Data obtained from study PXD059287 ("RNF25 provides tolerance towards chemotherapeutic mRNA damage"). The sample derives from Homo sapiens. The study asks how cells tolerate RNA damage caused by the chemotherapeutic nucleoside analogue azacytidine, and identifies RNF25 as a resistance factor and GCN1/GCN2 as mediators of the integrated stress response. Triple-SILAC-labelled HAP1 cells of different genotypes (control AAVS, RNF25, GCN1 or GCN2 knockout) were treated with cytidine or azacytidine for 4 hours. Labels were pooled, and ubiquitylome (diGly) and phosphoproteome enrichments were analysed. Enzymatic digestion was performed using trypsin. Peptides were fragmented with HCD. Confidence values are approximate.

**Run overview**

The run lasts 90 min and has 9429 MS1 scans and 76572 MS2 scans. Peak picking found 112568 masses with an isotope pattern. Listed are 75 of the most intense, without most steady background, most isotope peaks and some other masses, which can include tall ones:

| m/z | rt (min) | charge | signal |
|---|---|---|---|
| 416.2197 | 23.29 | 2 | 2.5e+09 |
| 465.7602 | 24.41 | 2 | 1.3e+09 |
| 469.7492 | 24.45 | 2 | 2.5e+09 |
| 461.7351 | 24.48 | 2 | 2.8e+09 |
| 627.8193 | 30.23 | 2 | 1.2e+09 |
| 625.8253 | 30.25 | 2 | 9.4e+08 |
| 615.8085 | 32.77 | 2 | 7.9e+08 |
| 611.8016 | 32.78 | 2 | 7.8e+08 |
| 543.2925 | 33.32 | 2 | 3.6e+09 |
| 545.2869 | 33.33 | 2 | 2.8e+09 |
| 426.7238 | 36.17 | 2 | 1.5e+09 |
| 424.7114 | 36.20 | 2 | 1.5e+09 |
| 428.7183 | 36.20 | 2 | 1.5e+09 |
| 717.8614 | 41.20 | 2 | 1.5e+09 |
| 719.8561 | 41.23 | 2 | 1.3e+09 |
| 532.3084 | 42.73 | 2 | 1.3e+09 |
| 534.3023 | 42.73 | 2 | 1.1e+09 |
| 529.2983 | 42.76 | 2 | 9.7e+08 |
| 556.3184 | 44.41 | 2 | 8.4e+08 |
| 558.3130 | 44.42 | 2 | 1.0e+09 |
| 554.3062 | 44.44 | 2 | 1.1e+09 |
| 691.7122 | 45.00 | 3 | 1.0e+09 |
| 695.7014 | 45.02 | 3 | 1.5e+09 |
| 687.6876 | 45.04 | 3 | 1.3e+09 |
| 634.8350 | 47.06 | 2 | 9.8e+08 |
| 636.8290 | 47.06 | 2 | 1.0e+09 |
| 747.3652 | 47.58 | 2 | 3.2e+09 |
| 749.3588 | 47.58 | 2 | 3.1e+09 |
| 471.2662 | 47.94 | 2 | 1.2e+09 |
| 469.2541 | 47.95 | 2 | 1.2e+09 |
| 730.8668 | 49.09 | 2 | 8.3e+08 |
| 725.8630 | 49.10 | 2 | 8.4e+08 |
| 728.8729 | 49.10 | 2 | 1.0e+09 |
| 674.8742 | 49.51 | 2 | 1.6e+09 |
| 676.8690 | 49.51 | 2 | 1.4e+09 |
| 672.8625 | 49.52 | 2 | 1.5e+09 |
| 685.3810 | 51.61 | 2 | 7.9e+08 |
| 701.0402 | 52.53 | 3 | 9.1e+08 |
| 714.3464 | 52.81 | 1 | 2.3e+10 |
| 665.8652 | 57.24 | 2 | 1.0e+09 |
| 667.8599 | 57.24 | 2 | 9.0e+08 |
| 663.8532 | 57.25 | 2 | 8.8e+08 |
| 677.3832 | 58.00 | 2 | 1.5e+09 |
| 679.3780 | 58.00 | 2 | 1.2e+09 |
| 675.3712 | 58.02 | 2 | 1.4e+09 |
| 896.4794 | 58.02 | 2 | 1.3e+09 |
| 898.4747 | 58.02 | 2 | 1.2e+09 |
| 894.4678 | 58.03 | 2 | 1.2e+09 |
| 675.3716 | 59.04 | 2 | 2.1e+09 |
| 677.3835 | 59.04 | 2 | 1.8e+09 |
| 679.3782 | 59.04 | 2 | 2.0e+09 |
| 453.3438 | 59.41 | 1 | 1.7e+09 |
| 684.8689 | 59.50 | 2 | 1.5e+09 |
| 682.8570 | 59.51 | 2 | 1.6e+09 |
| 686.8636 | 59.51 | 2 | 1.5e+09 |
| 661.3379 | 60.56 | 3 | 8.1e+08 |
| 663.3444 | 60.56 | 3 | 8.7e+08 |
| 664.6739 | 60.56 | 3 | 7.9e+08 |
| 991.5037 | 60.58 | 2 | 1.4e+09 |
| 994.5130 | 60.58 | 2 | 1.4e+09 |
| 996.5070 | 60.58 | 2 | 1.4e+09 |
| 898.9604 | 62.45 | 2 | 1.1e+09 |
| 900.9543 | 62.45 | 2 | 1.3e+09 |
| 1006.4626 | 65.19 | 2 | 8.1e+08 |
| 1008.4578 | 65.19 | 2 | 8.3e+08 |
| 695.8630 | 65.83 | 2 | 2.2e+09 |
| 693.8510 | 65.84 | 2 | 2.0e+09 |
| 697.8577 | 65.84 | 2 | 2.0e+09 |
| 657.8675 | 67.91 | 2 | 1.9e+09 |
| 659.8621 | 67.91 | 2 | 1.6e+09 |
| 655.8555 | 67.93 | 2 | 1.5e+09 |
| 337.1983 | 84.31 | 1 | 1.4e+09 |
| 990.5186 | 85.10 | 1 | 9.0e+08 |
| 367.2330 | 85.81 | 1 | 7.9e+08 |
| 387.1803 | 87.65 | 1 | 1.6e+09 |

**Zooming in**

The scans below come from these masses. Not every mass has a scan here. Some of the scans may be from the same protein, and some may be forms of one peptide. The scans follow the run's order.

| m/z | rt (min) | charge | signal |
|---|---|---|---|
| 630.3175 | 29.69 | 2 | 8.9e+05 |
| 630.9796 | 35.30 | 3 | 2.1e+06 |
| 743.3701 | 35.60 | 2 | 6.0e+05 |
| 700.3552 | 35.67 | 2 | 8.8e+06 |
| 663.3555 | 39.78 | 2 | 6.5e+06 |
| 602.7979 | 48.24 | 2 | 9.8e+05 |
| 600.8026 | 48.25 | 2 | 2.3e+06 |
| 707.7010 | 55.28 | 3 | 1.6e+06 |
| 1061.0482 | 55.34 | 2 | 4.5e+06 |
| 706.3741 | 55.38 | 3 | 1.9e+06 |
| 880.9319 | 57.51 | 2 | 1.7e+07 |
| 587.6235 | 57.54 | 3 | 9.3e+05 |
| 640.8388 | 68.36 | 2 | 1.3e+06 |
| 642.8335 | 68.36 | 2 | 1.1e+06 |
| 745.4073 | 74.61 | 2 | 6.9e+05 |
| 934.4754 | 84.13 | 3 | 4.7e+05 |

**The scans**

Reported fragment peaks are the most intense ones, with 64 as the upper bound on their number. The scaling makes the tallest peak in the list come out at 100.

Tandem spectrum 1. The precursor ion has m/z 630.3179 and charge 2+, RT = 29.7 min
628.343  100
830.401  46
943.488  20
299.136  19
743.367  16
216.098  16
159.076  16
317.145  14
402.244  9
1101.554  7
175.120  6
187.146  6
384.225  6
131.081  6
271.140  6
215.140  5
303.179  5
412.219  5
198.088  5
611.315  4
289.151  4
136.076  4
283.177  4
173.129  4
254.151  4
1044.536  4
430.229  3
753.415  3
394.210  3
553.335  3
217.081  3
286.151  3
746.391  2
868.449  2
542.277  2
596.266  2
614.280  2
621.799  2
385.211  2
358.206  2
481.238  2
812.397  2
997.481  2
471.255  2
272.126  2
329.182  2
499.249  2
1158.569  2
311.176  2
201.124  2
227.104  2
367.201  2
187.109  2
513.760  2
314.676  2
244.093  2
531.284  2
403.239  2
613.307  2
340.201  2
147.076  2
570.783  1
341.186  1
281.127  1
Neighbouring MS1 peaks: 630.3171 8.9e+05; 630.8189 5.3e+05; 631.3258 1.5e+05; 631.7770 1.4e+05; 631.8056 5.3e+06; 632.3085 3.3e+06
Candidate sequences: {"TGGTLSDPEVQR": "very high, 99%"}
From: DENN domain-containing protein 1A (DENND1A, Q8TEH3)
Labelled peaks:
628.343	y5
830.401	y7
943.488	y8
299.136	b4-H2O
743.367	y6
216.098	b3
159.076	b2
317.145	b4
402.244	y3
1101.554	y10
175.120	y1
187.146	int TL-CO
131.081	a2
215.140	int TL
303.179	y2
412.219	b5-H2O
198.088	b3-H2O
611.315	y5-NH3
289.151	a4
173.129	int LS-CO
1044.536	y9
430.229	b5
286.151	y2-NH3
542.277	y10-H2O^2
614.280	b7-H2O
621.799	parent-NH3^2
812.397	y7-H2O
329.182	int GGTL
499.249	b6-H2O
1158.569	y11
201.124	int LS
227.104	int PE
513.760	y9-H2O^2
531.284	y4
570.783	y11-H2O^2

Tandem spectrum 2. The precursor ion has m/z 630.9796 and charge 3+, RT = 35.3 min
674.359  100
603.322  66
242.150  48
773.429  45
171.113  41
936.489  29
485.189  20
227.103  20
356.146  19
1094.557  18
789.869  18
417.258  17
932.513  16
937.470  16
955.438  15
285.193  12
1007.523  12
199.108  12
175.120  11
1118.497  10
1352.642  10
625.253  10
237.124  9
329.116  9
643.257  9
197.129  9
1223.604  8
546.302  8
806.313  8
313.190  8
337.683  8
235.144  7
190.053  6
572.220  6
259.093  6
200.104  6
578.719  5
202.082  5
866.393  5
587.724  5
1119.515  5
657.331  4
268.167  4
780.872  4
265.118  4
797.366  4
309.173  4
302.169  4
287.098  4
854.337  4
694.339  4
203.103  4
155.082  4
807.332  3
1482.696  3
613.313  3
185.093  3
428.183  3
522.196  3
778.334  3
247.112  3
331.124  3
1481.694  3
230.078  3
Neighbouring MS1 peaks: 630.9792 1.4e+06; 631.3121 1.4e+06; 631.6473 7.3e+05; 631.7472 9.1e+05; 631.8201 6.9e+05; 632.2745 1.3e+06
Candidate sequences: {"LGAAPEEESAYVAGEK[GG]R": "very high, 99%"}
From: NSFL1 cofactor p47 (NSFL1C, Q9UNZ2)
Labelled peaks:
674.359	y5
603.322	y4
242.150	b3
773.429	y6
171.113	b2
936.489	y7
485.189	int PEEE
227.103	int PE
356.146	int PEE
1094.557	y9
789.869	y13^2
417.258	y2
955.438	b10
285.193	a4
1007.523	y8
199.108	int PE-CO
175.120	y1
1118.497	b11
1352.642	y11
643.257	int PEEESA
1223.604	y10
546.302	y3
313.190	b4
337.683	y5^2
572.220	int PEEES
259.093	int EE
200.104	int GAA
866.393	b9-H2O
657.331	y5-NH3
780.872	y13-H2O^2
797.366	b8
302.169	y4^2
1482.696	y12 iso1
1481.694	y12

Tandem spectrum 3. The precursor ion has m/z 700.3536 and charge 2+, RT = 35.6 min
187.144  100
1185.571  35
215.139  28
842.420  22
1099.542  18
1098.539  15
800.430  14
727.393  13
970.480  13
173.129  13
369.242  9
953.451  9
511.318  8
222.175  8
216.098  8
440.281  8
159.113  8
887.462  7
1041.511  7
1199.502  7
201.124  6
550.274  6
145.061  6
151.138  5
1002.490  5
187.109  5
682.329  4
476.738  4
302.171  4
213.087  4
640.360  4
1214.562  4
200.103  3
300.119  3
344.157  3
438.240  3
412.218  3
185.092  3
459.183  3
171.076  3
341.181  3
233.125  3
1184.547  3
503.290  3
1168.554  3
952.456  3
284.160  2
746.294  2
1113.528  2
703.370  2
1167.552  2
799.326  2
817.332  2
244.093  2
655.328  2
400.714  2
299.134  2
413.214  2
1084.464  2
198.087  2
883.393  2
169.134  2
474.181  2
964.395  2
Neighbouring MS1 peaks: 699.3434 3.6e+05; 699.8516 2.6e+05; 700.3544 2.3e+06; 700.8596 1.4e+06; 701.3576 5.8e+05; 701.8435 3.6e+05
Candidate sequences: {"TLSGAQDSEAAFAK[Label:2H(4)]": "very high, 99%"}
From: Telomeric repeat-binding factor 2 (TERF2, Q15554)
Labelled peaks:
187.144	a2
1185.571	y12
215.139	b2
842.420	y8
1099.542	y11 iso1
1098.539	y11
727.393	y7
970.480	y9
173.129	int LS-CO
369.242	y3
953.451	y9-NH3
511.318	y5
222.175	y2
216.098	int SGA
440.281	y4
1041.511	y10
201.124	int LS
145.061	int SG
151.138	y1
476.738	y9-H2O^2
302.171	b3
640.360	y6
200.103	int AQ
344.157	int SGAQ
412.218	b5-H2O
341.181	b4-H2O
1168.554	y12-H2O iso1
284.160	b3-H2O
1167.552	y12-H2O
244.093	int QD
198.087	int SGA-H2O

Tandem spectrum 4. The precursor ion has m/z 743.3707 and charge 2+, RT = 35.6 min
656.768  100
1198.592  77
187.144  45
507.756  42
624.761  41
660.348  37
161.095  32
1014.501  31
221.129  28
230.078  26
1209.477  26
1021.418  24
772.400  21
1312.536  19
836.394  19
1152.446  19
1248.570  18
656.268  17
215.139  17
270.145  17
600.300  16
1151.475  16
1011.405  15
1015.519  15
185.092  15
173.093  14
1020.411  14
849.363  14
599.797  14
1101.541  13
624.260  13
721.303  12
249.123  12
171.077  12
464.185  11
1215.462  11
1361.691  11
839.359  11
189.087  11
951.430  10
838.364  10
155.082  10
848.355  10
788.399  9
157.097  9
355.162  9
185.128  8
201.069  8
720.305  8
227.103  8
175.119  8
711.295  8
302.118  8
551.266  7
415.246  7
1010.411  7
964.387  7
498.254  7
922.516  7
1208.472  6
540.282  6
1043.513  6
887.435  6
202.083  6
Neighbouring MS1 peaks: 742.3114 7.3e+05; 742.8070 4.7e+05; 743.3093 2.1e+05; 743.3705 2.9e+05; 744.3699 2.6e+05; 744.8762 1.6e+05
Candidate sequences: {"TSVPSPEQPQPYR": "very high, 99%"}
From: DENN domain-containing protein 1A (DENND1A, Q8TEH3)
Labelled peaks:
1198.592	y10
507.756	y8^2
660.348	y5
1014.501	y8
270.145	b3-H2O
600.300	y10^2 iso1
599.797	y10^2
1101.541	y9
171.077	b2-H2O
189.087	b2
788.399	y6
355.162	int PEQ
175.119	y1
551.266	y9^2

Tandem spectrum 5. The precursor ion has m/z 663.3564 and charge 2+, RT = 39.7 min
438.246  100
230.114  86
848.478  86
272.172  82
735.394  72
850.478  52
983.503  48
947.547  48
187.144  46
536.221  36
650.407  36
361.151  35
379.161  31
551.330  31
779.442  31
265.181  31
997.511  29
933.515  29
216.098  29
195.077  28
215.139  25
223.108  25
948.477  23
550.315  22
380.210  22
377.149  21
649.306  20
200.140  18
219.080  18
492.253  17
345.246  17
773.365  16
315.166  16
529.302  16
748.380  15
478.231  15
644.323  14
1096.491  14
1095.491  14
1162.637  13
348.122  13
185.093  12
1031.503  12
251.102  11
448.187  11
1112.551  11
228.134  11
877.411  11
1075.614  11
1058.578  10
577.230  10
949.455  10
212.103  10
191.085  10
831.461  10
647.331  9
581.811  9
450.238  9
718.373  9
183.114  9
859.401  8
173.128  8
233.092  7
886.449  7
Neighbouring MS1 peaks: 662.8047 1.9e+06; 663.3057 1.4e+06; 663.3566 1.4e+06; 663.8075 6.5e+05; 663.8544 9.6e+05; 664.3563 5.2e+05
Candidate sequences: {"YSQVLANGLDNK[Label:2H(4)]": "very high, 99%"}
From: Small ribosomal subunit protein uS13 (RPS18, P62269)
Labelled peaks:
848.478	y8
735.394	y7
947.547	y9
361.151	b3-H2O
379.161	b3
265.181	y2
223.108	a2
550.315	y5
380.210	y3
315.166	int SQV
529.302	y10-H2O^2
478.231	b4
1162.637	y11
251.102	b2
1075.614	y10
1058.578	y10-NH3
831.461	y8-NH3
647.331	y6-NH3
450.238	a4
718.373	y7-NH3
233.092	b2-H2O

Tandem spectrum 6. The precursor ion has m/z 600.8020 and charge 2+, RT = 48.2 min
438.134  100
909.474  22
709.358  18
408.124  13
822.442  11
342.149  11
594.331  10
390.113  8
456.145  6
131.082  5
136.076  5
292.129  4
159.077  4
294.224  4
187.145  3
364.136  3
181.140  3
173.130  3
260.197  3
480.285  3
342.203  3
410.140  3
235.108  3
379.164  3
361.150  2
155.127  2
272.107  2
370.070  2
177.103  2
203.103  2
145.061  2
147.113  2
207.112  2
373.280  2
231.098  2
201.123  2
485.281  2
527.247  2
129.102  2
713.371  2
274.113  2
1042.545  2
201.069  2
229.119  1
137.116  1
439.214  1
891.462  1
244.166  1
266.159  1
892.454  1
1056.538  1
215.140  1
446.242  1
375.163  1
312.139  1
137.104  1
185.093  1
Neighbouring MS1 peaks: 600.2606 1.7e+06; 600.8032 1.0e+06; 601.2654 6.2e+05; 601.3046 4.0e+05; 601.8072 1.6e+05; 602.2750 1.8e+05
Candidate sequences: {"SGFSLDNGELR[Label:13C(6)]": "very high, 99%"}
From: NSFL1 cofactor p47 (NSFL1C, Q9UNZ2)
Labelled peaks:
909.474	y8
709.358	y6
822.442	y7
594.331	y5
292.129	b3
294.224	y2
181.140	y1
480.285	y4
379.164	b4
361.150	b4-H2O
145.061	b2
891.462	y8-H2O
892.454	y8-NH3
1056.538	y9

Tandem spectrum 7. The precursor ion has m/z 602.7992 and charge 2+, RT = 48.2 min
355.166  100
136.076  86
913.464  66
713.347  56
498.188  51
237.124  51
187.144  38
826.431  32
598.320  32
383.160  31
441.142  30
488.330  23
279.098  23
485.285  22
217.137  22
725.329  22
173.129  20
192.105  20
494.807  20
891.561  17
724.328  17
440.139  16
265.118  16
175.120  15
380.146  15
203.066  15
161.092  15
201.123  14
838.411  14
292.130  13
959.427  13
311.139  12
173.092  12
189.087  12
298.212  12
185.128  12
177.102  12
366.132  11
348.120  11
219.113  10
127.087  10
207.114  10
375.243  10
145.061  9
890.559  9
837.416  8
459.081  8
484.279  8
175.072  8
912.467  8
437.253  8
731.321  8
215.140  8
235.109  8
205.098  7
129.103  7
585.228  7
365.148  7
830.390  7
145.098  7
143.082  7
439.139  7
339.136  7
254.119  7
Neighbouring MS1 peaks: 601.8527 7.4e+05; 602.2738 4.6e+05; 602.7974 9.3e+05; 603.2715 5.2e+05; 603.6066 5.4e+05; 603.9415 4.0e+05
Compared with scan 6, the neutral mass is about 3.99 Da heavier. The peaks in common include scan 6's b2 and b3. Moved by the same mass: that scan's y1 to 185.128, y2 to 298.212, y4 to 484.279, y5 to 598.320, y6 to 713.347.
Candidate sequences: {"SGFSLDNGELR[Label:13C(6)15N(4)]": "very high, 99%"}
From: NSFL1 cofactor p47 (NSFL1C, Q9UNZ2)
Labelled peaks:
913.464	y8
713.347	y6
826.431	y7
598.320	y5
292.130	b3
298.212	y2
185.128	y1
145.061	b2
484.279	y4

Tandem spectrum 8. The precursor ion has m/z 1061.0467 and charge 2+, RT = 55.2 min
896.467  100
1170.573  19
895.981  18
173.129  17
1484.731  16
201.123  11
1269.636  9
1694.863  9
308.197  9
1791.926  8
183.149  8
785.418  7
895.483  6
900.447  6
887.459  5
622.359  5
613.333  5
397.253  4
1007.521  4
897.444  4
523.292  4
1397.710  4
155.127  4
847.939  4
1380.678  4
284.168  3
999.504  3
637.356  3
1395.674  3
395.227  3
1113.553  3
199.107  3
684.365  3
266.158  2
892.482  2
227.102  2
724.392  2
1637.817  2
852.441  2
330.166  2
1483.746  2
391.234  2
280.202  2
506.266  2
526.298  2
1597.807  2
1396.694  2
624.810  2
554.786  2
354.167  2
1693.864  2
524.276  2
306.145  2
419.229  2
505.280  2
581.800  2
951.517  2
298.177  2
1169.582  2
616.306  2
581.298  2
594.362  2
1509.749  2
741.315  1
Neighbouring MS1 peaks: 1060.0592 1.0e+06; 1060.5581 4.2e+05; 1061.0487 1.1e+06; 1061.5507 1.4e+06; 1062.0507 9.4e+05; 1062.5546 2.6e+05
Candidate sequences: {"TVEPPISQVGNVDTASELEK[Label:13C(6)15N(2)]": "very high, 99%"}
From: SR-related and CTD-associated factor 4 (SCAF4, O95104)
Labelled peaks:
896.467	y17^2
1170.573	y11
173.129	a2
1484.731	y14
201.123	b2
1269.636	y12
1694.863	y16
308.197	int PPI
1791.926	y17
785.418	y7
900.447	y8
887.459	y17-H2O^2
622.359	int PPISQV
613.333	y5
397.253	y3
523.292	int PPISQ
1397.710	y13
155.127	y1
847.939	y16^2
1380.678	y13-NH3
284.168	y2
999.504	y9
637.356	b6
395.227	int PPIS
1113.553	y10
199.107	int EP-CO
684.365	y6
266.158	y2-H2O
227.102	int EP
724.392	b7
852.441	b8
330.166	b3
506.266	b5-H2O
526.298	y4
1597.807	y15
524.276	b5
951.517	b9
298.177	int PIS

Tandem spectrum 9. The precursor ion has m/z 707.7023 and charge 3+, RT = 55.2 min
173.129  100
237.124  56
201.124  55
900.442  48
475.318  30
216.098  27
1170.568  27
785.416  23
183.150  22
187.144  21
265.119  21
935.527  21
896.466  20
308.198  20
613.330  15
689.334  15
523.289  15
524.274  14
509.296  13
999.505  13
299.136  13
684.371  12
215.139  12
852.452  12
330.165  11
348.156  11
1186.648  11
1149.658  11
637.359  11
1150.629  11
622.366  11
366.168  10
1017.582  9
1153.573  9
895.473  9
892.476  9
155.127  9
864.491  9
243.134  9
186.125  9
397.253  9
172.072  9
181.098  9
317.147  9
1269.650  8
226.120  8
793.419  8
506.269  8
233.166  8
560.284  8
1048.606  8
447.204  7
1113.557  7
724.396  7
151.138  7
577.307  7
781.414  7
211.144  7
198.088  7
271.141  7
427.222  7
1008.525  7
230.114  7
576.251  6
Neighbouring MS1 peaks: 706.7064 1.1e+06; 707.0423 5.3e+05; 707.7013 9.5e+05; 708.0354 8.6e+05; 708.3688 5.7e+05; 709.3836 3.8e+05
The same neutral mass as scan 8, in a different charge state and at about the same time. Recurring here: that scan's y6, y7, y8, y9, y10, y11, y12 and y17^2.
Candidate sequences: {"TVEPPISQVGNVDTASELEK[Label:13C(6)15N(2)]": "very high, 99%"}
From: SR-related and CTD-associated factor 4 (SCAF4, O95104)
Labelled peaks:
173.129	a2
201.124	b2
900.442	y8
216.098	int SQ
1170.568	y11
785.416	y7
183.150	int PI-CO
896.466	y17^2
308.198	int PPI
613.330	y5
523.289	int PPISQ
524.274	b5
999.505	y9
684.371	y6
215.139	int EL-CO
852.452	b8
330.165	b3
637.359	b6
155.127	y1
243.134	int EL
397.253	y3
172.072	int GN
1269.650	y12
506.269	b5-H2O
1113.557	y10
724.396	b7
211.144	int PI
198.088	int SQ-H2O
271.141	int VGN
427.222	b4
1008.525	b10

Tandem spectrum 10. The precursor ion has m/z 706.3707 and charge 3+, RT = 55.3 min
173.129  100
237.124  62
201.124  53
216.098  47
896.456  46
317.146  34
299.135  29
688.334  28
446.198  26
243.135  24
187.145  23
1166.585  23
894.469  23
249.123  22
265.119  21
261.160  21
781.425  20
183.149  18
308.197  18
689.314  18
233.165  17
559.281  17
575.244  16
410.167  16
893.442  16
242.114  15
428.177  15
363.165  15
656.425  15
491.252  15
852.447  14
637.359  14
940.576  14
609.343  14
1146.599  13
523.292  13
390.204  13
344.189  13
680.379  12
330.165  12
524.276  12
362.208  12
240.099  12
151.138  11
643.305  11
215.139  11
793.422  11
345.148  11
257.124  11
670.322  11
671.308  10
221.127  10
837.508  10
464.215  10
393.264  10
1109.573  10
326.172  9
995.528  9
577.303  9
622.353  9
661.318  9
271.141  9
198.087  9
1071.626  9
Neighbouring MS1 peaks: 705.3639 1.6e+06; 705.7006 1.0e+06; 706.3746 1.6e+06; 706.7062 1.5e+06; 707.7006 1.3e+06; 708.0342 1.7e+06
Compared with scan 8, the neutral mass is about 3.99 Da lighter. Recurring here: scan 8's b2, b3, b5, b6 and b8. Moved by the same mass: scan 8's y1 to 151.138, y3 to 393.264, y5 to 609.343, y6 to 680.379, y7 to 781.425.
Candidate sequences: {"TVEPPISQVGNVDTASELEK[Label:2H(4)]": "very high, 99%"}
From: SR-related and CTD-associated factor 4 (SCAF4, O95104)
Labelled peaks:
173.129	a2
201.124	b2
896.456	y8
1166.585	y11
894.469	y17^2
781.425	y7
308.197	int PPI
852.447	b8
637.359	b6
609.343	y5
523.292	int PPISQ
680.379	y6
330.165	b3
524.276	b5
151.138	y1
393.264	y3
1109.573	y10
326.172	int VEP
995.528	y9
622.353	int PPISQV
271.141	int VGN

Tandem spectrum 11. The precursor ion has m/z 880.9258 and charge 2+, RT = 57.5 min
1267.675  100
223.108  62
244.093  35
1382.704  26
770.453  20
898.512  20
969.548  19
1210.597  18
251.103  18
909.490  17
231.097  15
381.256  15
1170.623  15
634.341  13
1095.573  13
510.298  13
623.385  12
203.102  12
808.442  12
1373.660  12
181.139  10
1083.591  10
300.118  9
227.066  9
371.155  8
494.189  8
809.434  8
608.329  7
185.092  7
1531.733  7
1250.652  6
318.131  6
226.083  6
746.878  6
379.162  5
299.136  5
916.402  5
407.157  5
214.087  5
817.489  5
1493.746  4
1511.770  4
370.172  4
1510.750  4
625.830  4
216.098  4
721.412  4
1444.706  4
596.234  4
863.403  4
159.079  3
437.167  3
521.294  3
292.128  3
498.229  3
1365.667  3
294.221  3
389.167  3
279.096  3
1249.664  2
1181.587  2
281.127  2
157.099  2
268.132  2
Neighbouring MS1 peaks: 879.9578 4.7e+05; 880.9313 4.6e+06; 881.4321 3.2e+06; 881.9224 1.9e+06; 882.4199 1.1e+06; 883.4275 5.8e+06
Candidate sequences: {"SYQDPSNAQFLESIR[Label:13C(6)]": "high, 90%"}
From: NSFL1 cofactor p47 (NSFL1C, Q9UNZ2)
Labelled peaks:
1267.675	y11
223.108	a2
244.093	int QD
1382.704	y12
770.453	y6
898.512	y7
969.548	y8
251.103	b2
381.256	y3
1170.623	y10
634.341	y11^2
510.298	y4
623.385	y5
181.139	y1
1083.591	y9
300.118	int DPS
494.189	b4
185.092	int PS
1250.652	y11-NH3
746.878	y13-H2O^2
379.162	b3
299.136	int PSN
407.157	int YQD
1493.746	y13-NH3
370.172	int PSNA
1510.750	y13
625.830	y11-NH3^2
216.098	int QD-CO
292.128	int YQ
498.229	int PSNAQ
1365.667	y12-NH3
294.221	y2
1249.664	y11-H2O
281.127	int PSN-H2O
157.099	int PS-CO

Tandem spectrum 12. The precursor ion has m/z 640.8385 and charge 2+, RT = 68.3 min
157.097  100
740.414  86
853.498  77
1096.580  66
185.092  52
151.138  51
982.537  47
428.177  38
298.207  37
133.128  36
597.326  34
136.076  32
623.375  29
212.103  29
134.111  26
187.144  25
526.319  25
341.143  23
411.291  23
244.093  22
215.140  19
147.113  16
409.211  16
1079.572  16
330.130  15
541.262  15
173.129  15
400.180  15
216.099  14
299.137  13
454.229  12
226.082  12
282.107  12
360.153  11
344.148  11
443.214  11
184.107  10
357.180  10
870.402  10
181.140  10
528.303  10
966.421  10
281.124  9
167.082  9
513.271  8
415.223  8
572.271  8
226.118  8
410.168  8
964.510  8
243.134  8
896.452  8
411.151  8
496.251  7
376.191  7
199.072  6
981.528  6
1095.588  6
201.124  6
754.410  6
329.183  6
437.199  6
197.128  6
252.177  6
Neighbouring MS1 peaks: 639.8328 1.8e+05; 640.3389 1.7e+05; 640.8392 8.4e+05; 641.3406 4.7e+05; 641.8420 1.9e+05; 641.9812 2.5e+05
Candidate sequences: {"SPNELVDDLFK[Label:2H(4)]": "very high, 99%"}
From: NSFL1 cofactor p47 (NSFL1C, Q9UNZ2)
Labelled peaks:
157.097	a2
740.414	y6
853.498	y7
1096.580	y9
185.092	b2
151.138	y1
982.537	y8
428.177	b4
298.207	y2
133.128	y1-H2O
597.326	y10^2
212.103	int PN
134.111	y1-NH3
526.319	y4
411.291	y3
244.093	int NE
215.140	int EL-CO
330.130	int VDD
541.262	b5
216.099	int NE-CO
299.137	b3
454.229	int PNEL
226.082	int NE-H2O
282.107	b3-NH3
344.148	int DDL
443.214	int LVDD
184.107	int PN-CO
357.180	int NEL
281.124	b3-H2O
167.082	b2-H2O
513.271	a5
410.168	b4-H2O
243.134	int EL
411.151	b4-NH3

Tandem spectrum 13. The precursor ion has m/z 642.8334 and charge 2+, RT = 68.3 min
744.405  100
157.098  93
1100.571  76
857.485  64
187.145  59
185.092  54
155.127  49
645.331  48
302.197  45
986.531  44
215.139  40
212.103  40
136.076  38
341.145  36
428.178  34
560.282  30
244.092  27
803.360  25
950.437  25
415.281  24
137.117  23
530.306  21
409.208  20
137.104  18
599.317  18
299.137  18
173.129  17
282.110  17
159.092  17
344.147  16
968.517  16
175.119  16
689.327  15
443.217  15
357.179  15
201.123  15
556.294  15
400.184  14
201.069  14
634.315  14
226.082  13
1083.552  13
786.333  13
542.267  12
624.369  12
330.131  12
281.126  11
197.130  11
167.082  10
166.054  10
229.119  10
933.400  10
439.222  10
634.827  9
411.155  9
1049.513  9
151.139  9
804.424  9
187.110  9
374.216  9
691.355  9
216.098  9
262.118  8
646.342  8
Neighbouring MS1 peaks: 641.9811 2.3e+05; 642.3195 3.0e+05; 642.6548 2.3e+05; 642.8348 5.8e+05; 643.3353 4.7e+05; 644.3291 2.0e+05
Compared with scan 12, the neutral mass is about 3.99 Da heavier. The peaks in common include scan 12's b2, b3 and b4. Shifted by that mass: scan 12's y1 to 155.127, y2 to 302.197, y3 to 415.281, y4 to 530.306, y6 to 744.405.
Candidate sequences: {"SPNELVDDLFK[Label:13C(6)15N(2)]": "very high, 99%"}
From: NSFL1 cofactor p47 (NSFL1C, Q9UNZ2)
Labelled peaks:
744.405	y6
157.098	a2
1100.571	y9
857.485	y7
185.092	b2
155.127	y1
645.331	y5
302.197	y2
986.531	y8
212.103	int PN
341.145	int PNE
428.178	b4
244.092	int NE
415.281	y3
137.117	y1-H2O
530.306	y4
599.317	y10^2
299.137	b3
282.110	b3-NH3
344.147	int DDL
968.517	y8-H2O
443.217	int LVDD
357.179	int NEL
201.123	int DL-CO
400.184	a4
634.315	parent-NH3^2
226.082	int NE-H2O
1083.552	y9-NH3
330.131	int VDD
281.126	b3-H2O
167.082	b2-H2O
229.119	int DL
411.155	b4-NH3
216.098	int NE-CO

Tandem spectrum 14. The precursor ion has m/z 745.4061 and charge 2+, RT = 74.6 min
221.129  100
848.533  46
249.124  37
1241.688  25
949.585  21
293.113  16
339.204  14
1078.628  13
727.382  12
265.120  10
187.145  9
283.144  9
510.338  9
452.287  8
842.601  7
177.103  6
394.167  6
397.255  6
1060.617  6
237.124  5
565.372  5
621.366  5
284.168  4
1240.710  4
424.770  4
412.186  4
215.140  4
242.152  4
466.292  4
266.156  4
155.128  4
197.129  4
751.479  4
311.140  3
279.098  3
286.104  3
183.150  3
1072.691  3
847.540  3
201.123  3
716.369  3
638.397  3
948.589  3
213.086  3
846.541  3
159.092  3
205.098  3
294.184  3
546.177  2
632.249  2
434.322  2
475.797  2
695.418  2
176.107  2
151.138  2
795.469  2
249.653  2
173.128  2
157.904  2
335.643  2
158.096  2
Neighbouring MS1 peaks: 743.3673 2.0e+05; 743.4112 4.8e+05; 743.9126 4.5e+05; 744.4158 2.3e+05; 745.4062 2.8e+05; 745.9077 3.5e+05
Candidate sequences: {"TFYETPLQLLEK[Label:13C(6)15N(2)]": "very high, 99%"}
From: Macrophage colony-stimulating factor 1 (CSF1, P09603)
Labelled peaks:
221.129	a2
848.533	y7
249.124	b2
1241.688	y10
949.585	y8
293.113	int YE
339.204	int PLQ
1078.628	y9
265.120	int YE-CO
283.144	int FY-CO
510.338	y4
452.287	int PLQL
397.255	y3
1060.617	y9-H2O
565.372	int PLQLL
621.366	y5-NH3
284.168	y2
424.770	y7^2
412.186	b3
242.152	int LQ
466.292	y8-H2O^2
266.156	y2-H2O
155.128	y1
751.479	y6
311.140	int FY
638.397	y5

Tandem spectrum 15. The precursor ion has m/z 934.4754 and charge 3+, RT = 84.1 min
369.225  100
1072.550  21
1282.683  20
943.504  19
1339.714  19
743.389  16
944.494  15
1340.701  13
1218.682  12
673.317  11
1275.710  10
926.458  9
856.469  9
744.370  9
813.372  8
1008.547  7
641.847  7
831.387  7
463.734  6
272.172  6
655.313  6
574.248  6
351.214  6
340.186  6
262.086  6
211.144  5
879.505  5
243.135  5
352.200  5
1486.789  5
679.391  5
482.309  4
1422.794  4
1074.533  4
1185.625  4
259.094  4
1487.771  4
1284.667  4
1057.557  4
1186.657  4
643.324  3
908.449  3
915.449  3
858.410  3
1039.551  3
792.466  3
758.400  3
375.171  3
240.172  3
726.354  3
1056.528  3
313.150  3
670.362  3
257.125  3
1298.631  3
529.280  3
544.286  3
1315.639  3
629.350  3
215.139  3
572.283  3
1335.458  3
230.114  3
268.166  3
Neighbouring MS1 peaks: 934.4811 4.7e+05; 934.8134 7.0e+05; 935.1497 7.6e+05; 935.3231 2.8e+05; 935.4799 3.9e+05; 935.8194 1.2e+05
Candidate sequences: {"TTQQDVASLLEEFGPIESINM[Oxidation]IPPR": "very high, 99%"}
From: SR-related and CTD-associated factor 4 (SCAF4, O95104)
Labelled peaks:
369.225	y3
1072.550	y9
1282.683	y11
943.504	y8
1339.714	y12
743.389	y6
1218.682	y11-CH4SO
673.317	b6
1275.710	y12-CH4SO
926.458	b9-H2O
856.469	y7
813.372	b8-H2O
1008.547	y9-CH4SO
641.847	y11^2
831.387	b8
272.172	y2
655.313	b6-H2O
574.248	b5
351.214	y3-H2O
340.186	int PIE
262.086	int NM[Oxidation]
211.144	int PI
879.505	y8-CH4SO
243.135	int LE
352.200	y3-NH3
1486.789	y13
679.391	y6-CH4SO
482.309	y4
1185.625	y10
259.094	int EE
1057.557	b10
1039.551	b10-H2O
375.171	int INM[Oxidation]
313.150	b3-H2O
670.362	y12^2
257.125	int QQ
1315.639	b12
629.350	y5
215.139	int LE-CO
230.114	int TQ
268.166	int GPI

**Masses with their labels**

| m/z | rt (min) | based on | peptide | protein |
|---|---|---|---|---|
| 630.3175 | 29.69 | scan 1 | TGGTLSDPEVQR | DENND1A |
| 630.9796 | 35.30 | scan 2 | LGAAPEEESAYVAGEK[GG]R | NSFL1C |
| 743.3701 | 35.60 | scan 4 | TSVPSPEQPQPYR | DENND1A |
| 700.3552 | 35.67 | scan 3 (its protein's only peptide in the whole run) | TLSGAQDSEAAFAK[Label:2H(4)] | TERF2 (rests on one peptide) |
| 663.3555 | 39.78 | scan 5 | YSQVLANGLDNK[Label:2H(4)] | RPS18 |
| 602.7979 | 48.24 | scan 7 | SGFSLDNGELR[Label:13C(6)15N(4)] | NSFL1C |
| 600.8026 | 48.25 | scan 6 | SGFSLDNGELR[Label:13C(6)] | NSFL1C |
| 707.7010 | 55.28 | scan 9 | TVEPPISQVGNVDTASELEK[Label:13C(6)15N(2)] | SCAF4 |
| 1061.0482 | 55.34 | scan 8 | TVEPPISQVGNVDTASELEK[Label:13C(6)15N(2)] | SCAF4 |
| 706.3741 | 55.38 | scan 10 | TVEPPISQVGNVDTASELEK[Label:2H(4)] | SCAF4 |
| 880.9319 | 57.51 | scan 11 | SYQDPSNAQFLESIR[Label:13C(6)] | NSFL1C |
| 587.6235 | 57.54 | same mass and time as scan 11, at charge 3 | SYQDPSNAQFLESIR[Label:13C(6)] | NSFL1C |
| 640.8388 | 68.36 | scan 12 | SPNELVDDLFK[Label:2H(4)] | NSFL1C |
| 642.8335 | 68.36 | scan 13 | SPNELVDDLFK[Label:13C(6)15N(2)] | NSFL1C |
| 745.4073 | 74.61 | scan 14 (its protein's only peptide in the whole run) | TFYETPLQLLEK[Label:13C(6)15N(2)] | CSF1 (rests on one peptide) |
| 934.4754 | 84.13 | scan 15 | TTQQDVASLLEEFGPIESINM[Oxidation]IPPR | SCAF4 |

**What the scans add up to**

- Scans 1 and 4: 2 peptides of DENN domain-containing protein 1A (DENND1A, Q8TEH3). These scans cover residues 24-35 and 519-531 of its 1009 residues.
- Scans 2, 6, 7, 11, 12 and 13: 4 peptides of NSFL1 cofactor p47 (NSFL1C, Q9UNZ2). These scans cover residues 114-124, 157-173 and 189-214 of its 370 residues.
- Scans 8, 9, 10 and 15: 2 peptides of SR-related and CTD-associated factor 4 (SCAF4, O95104). These scans cover residues 519-543 and 1092-1111 of its 1147 residues.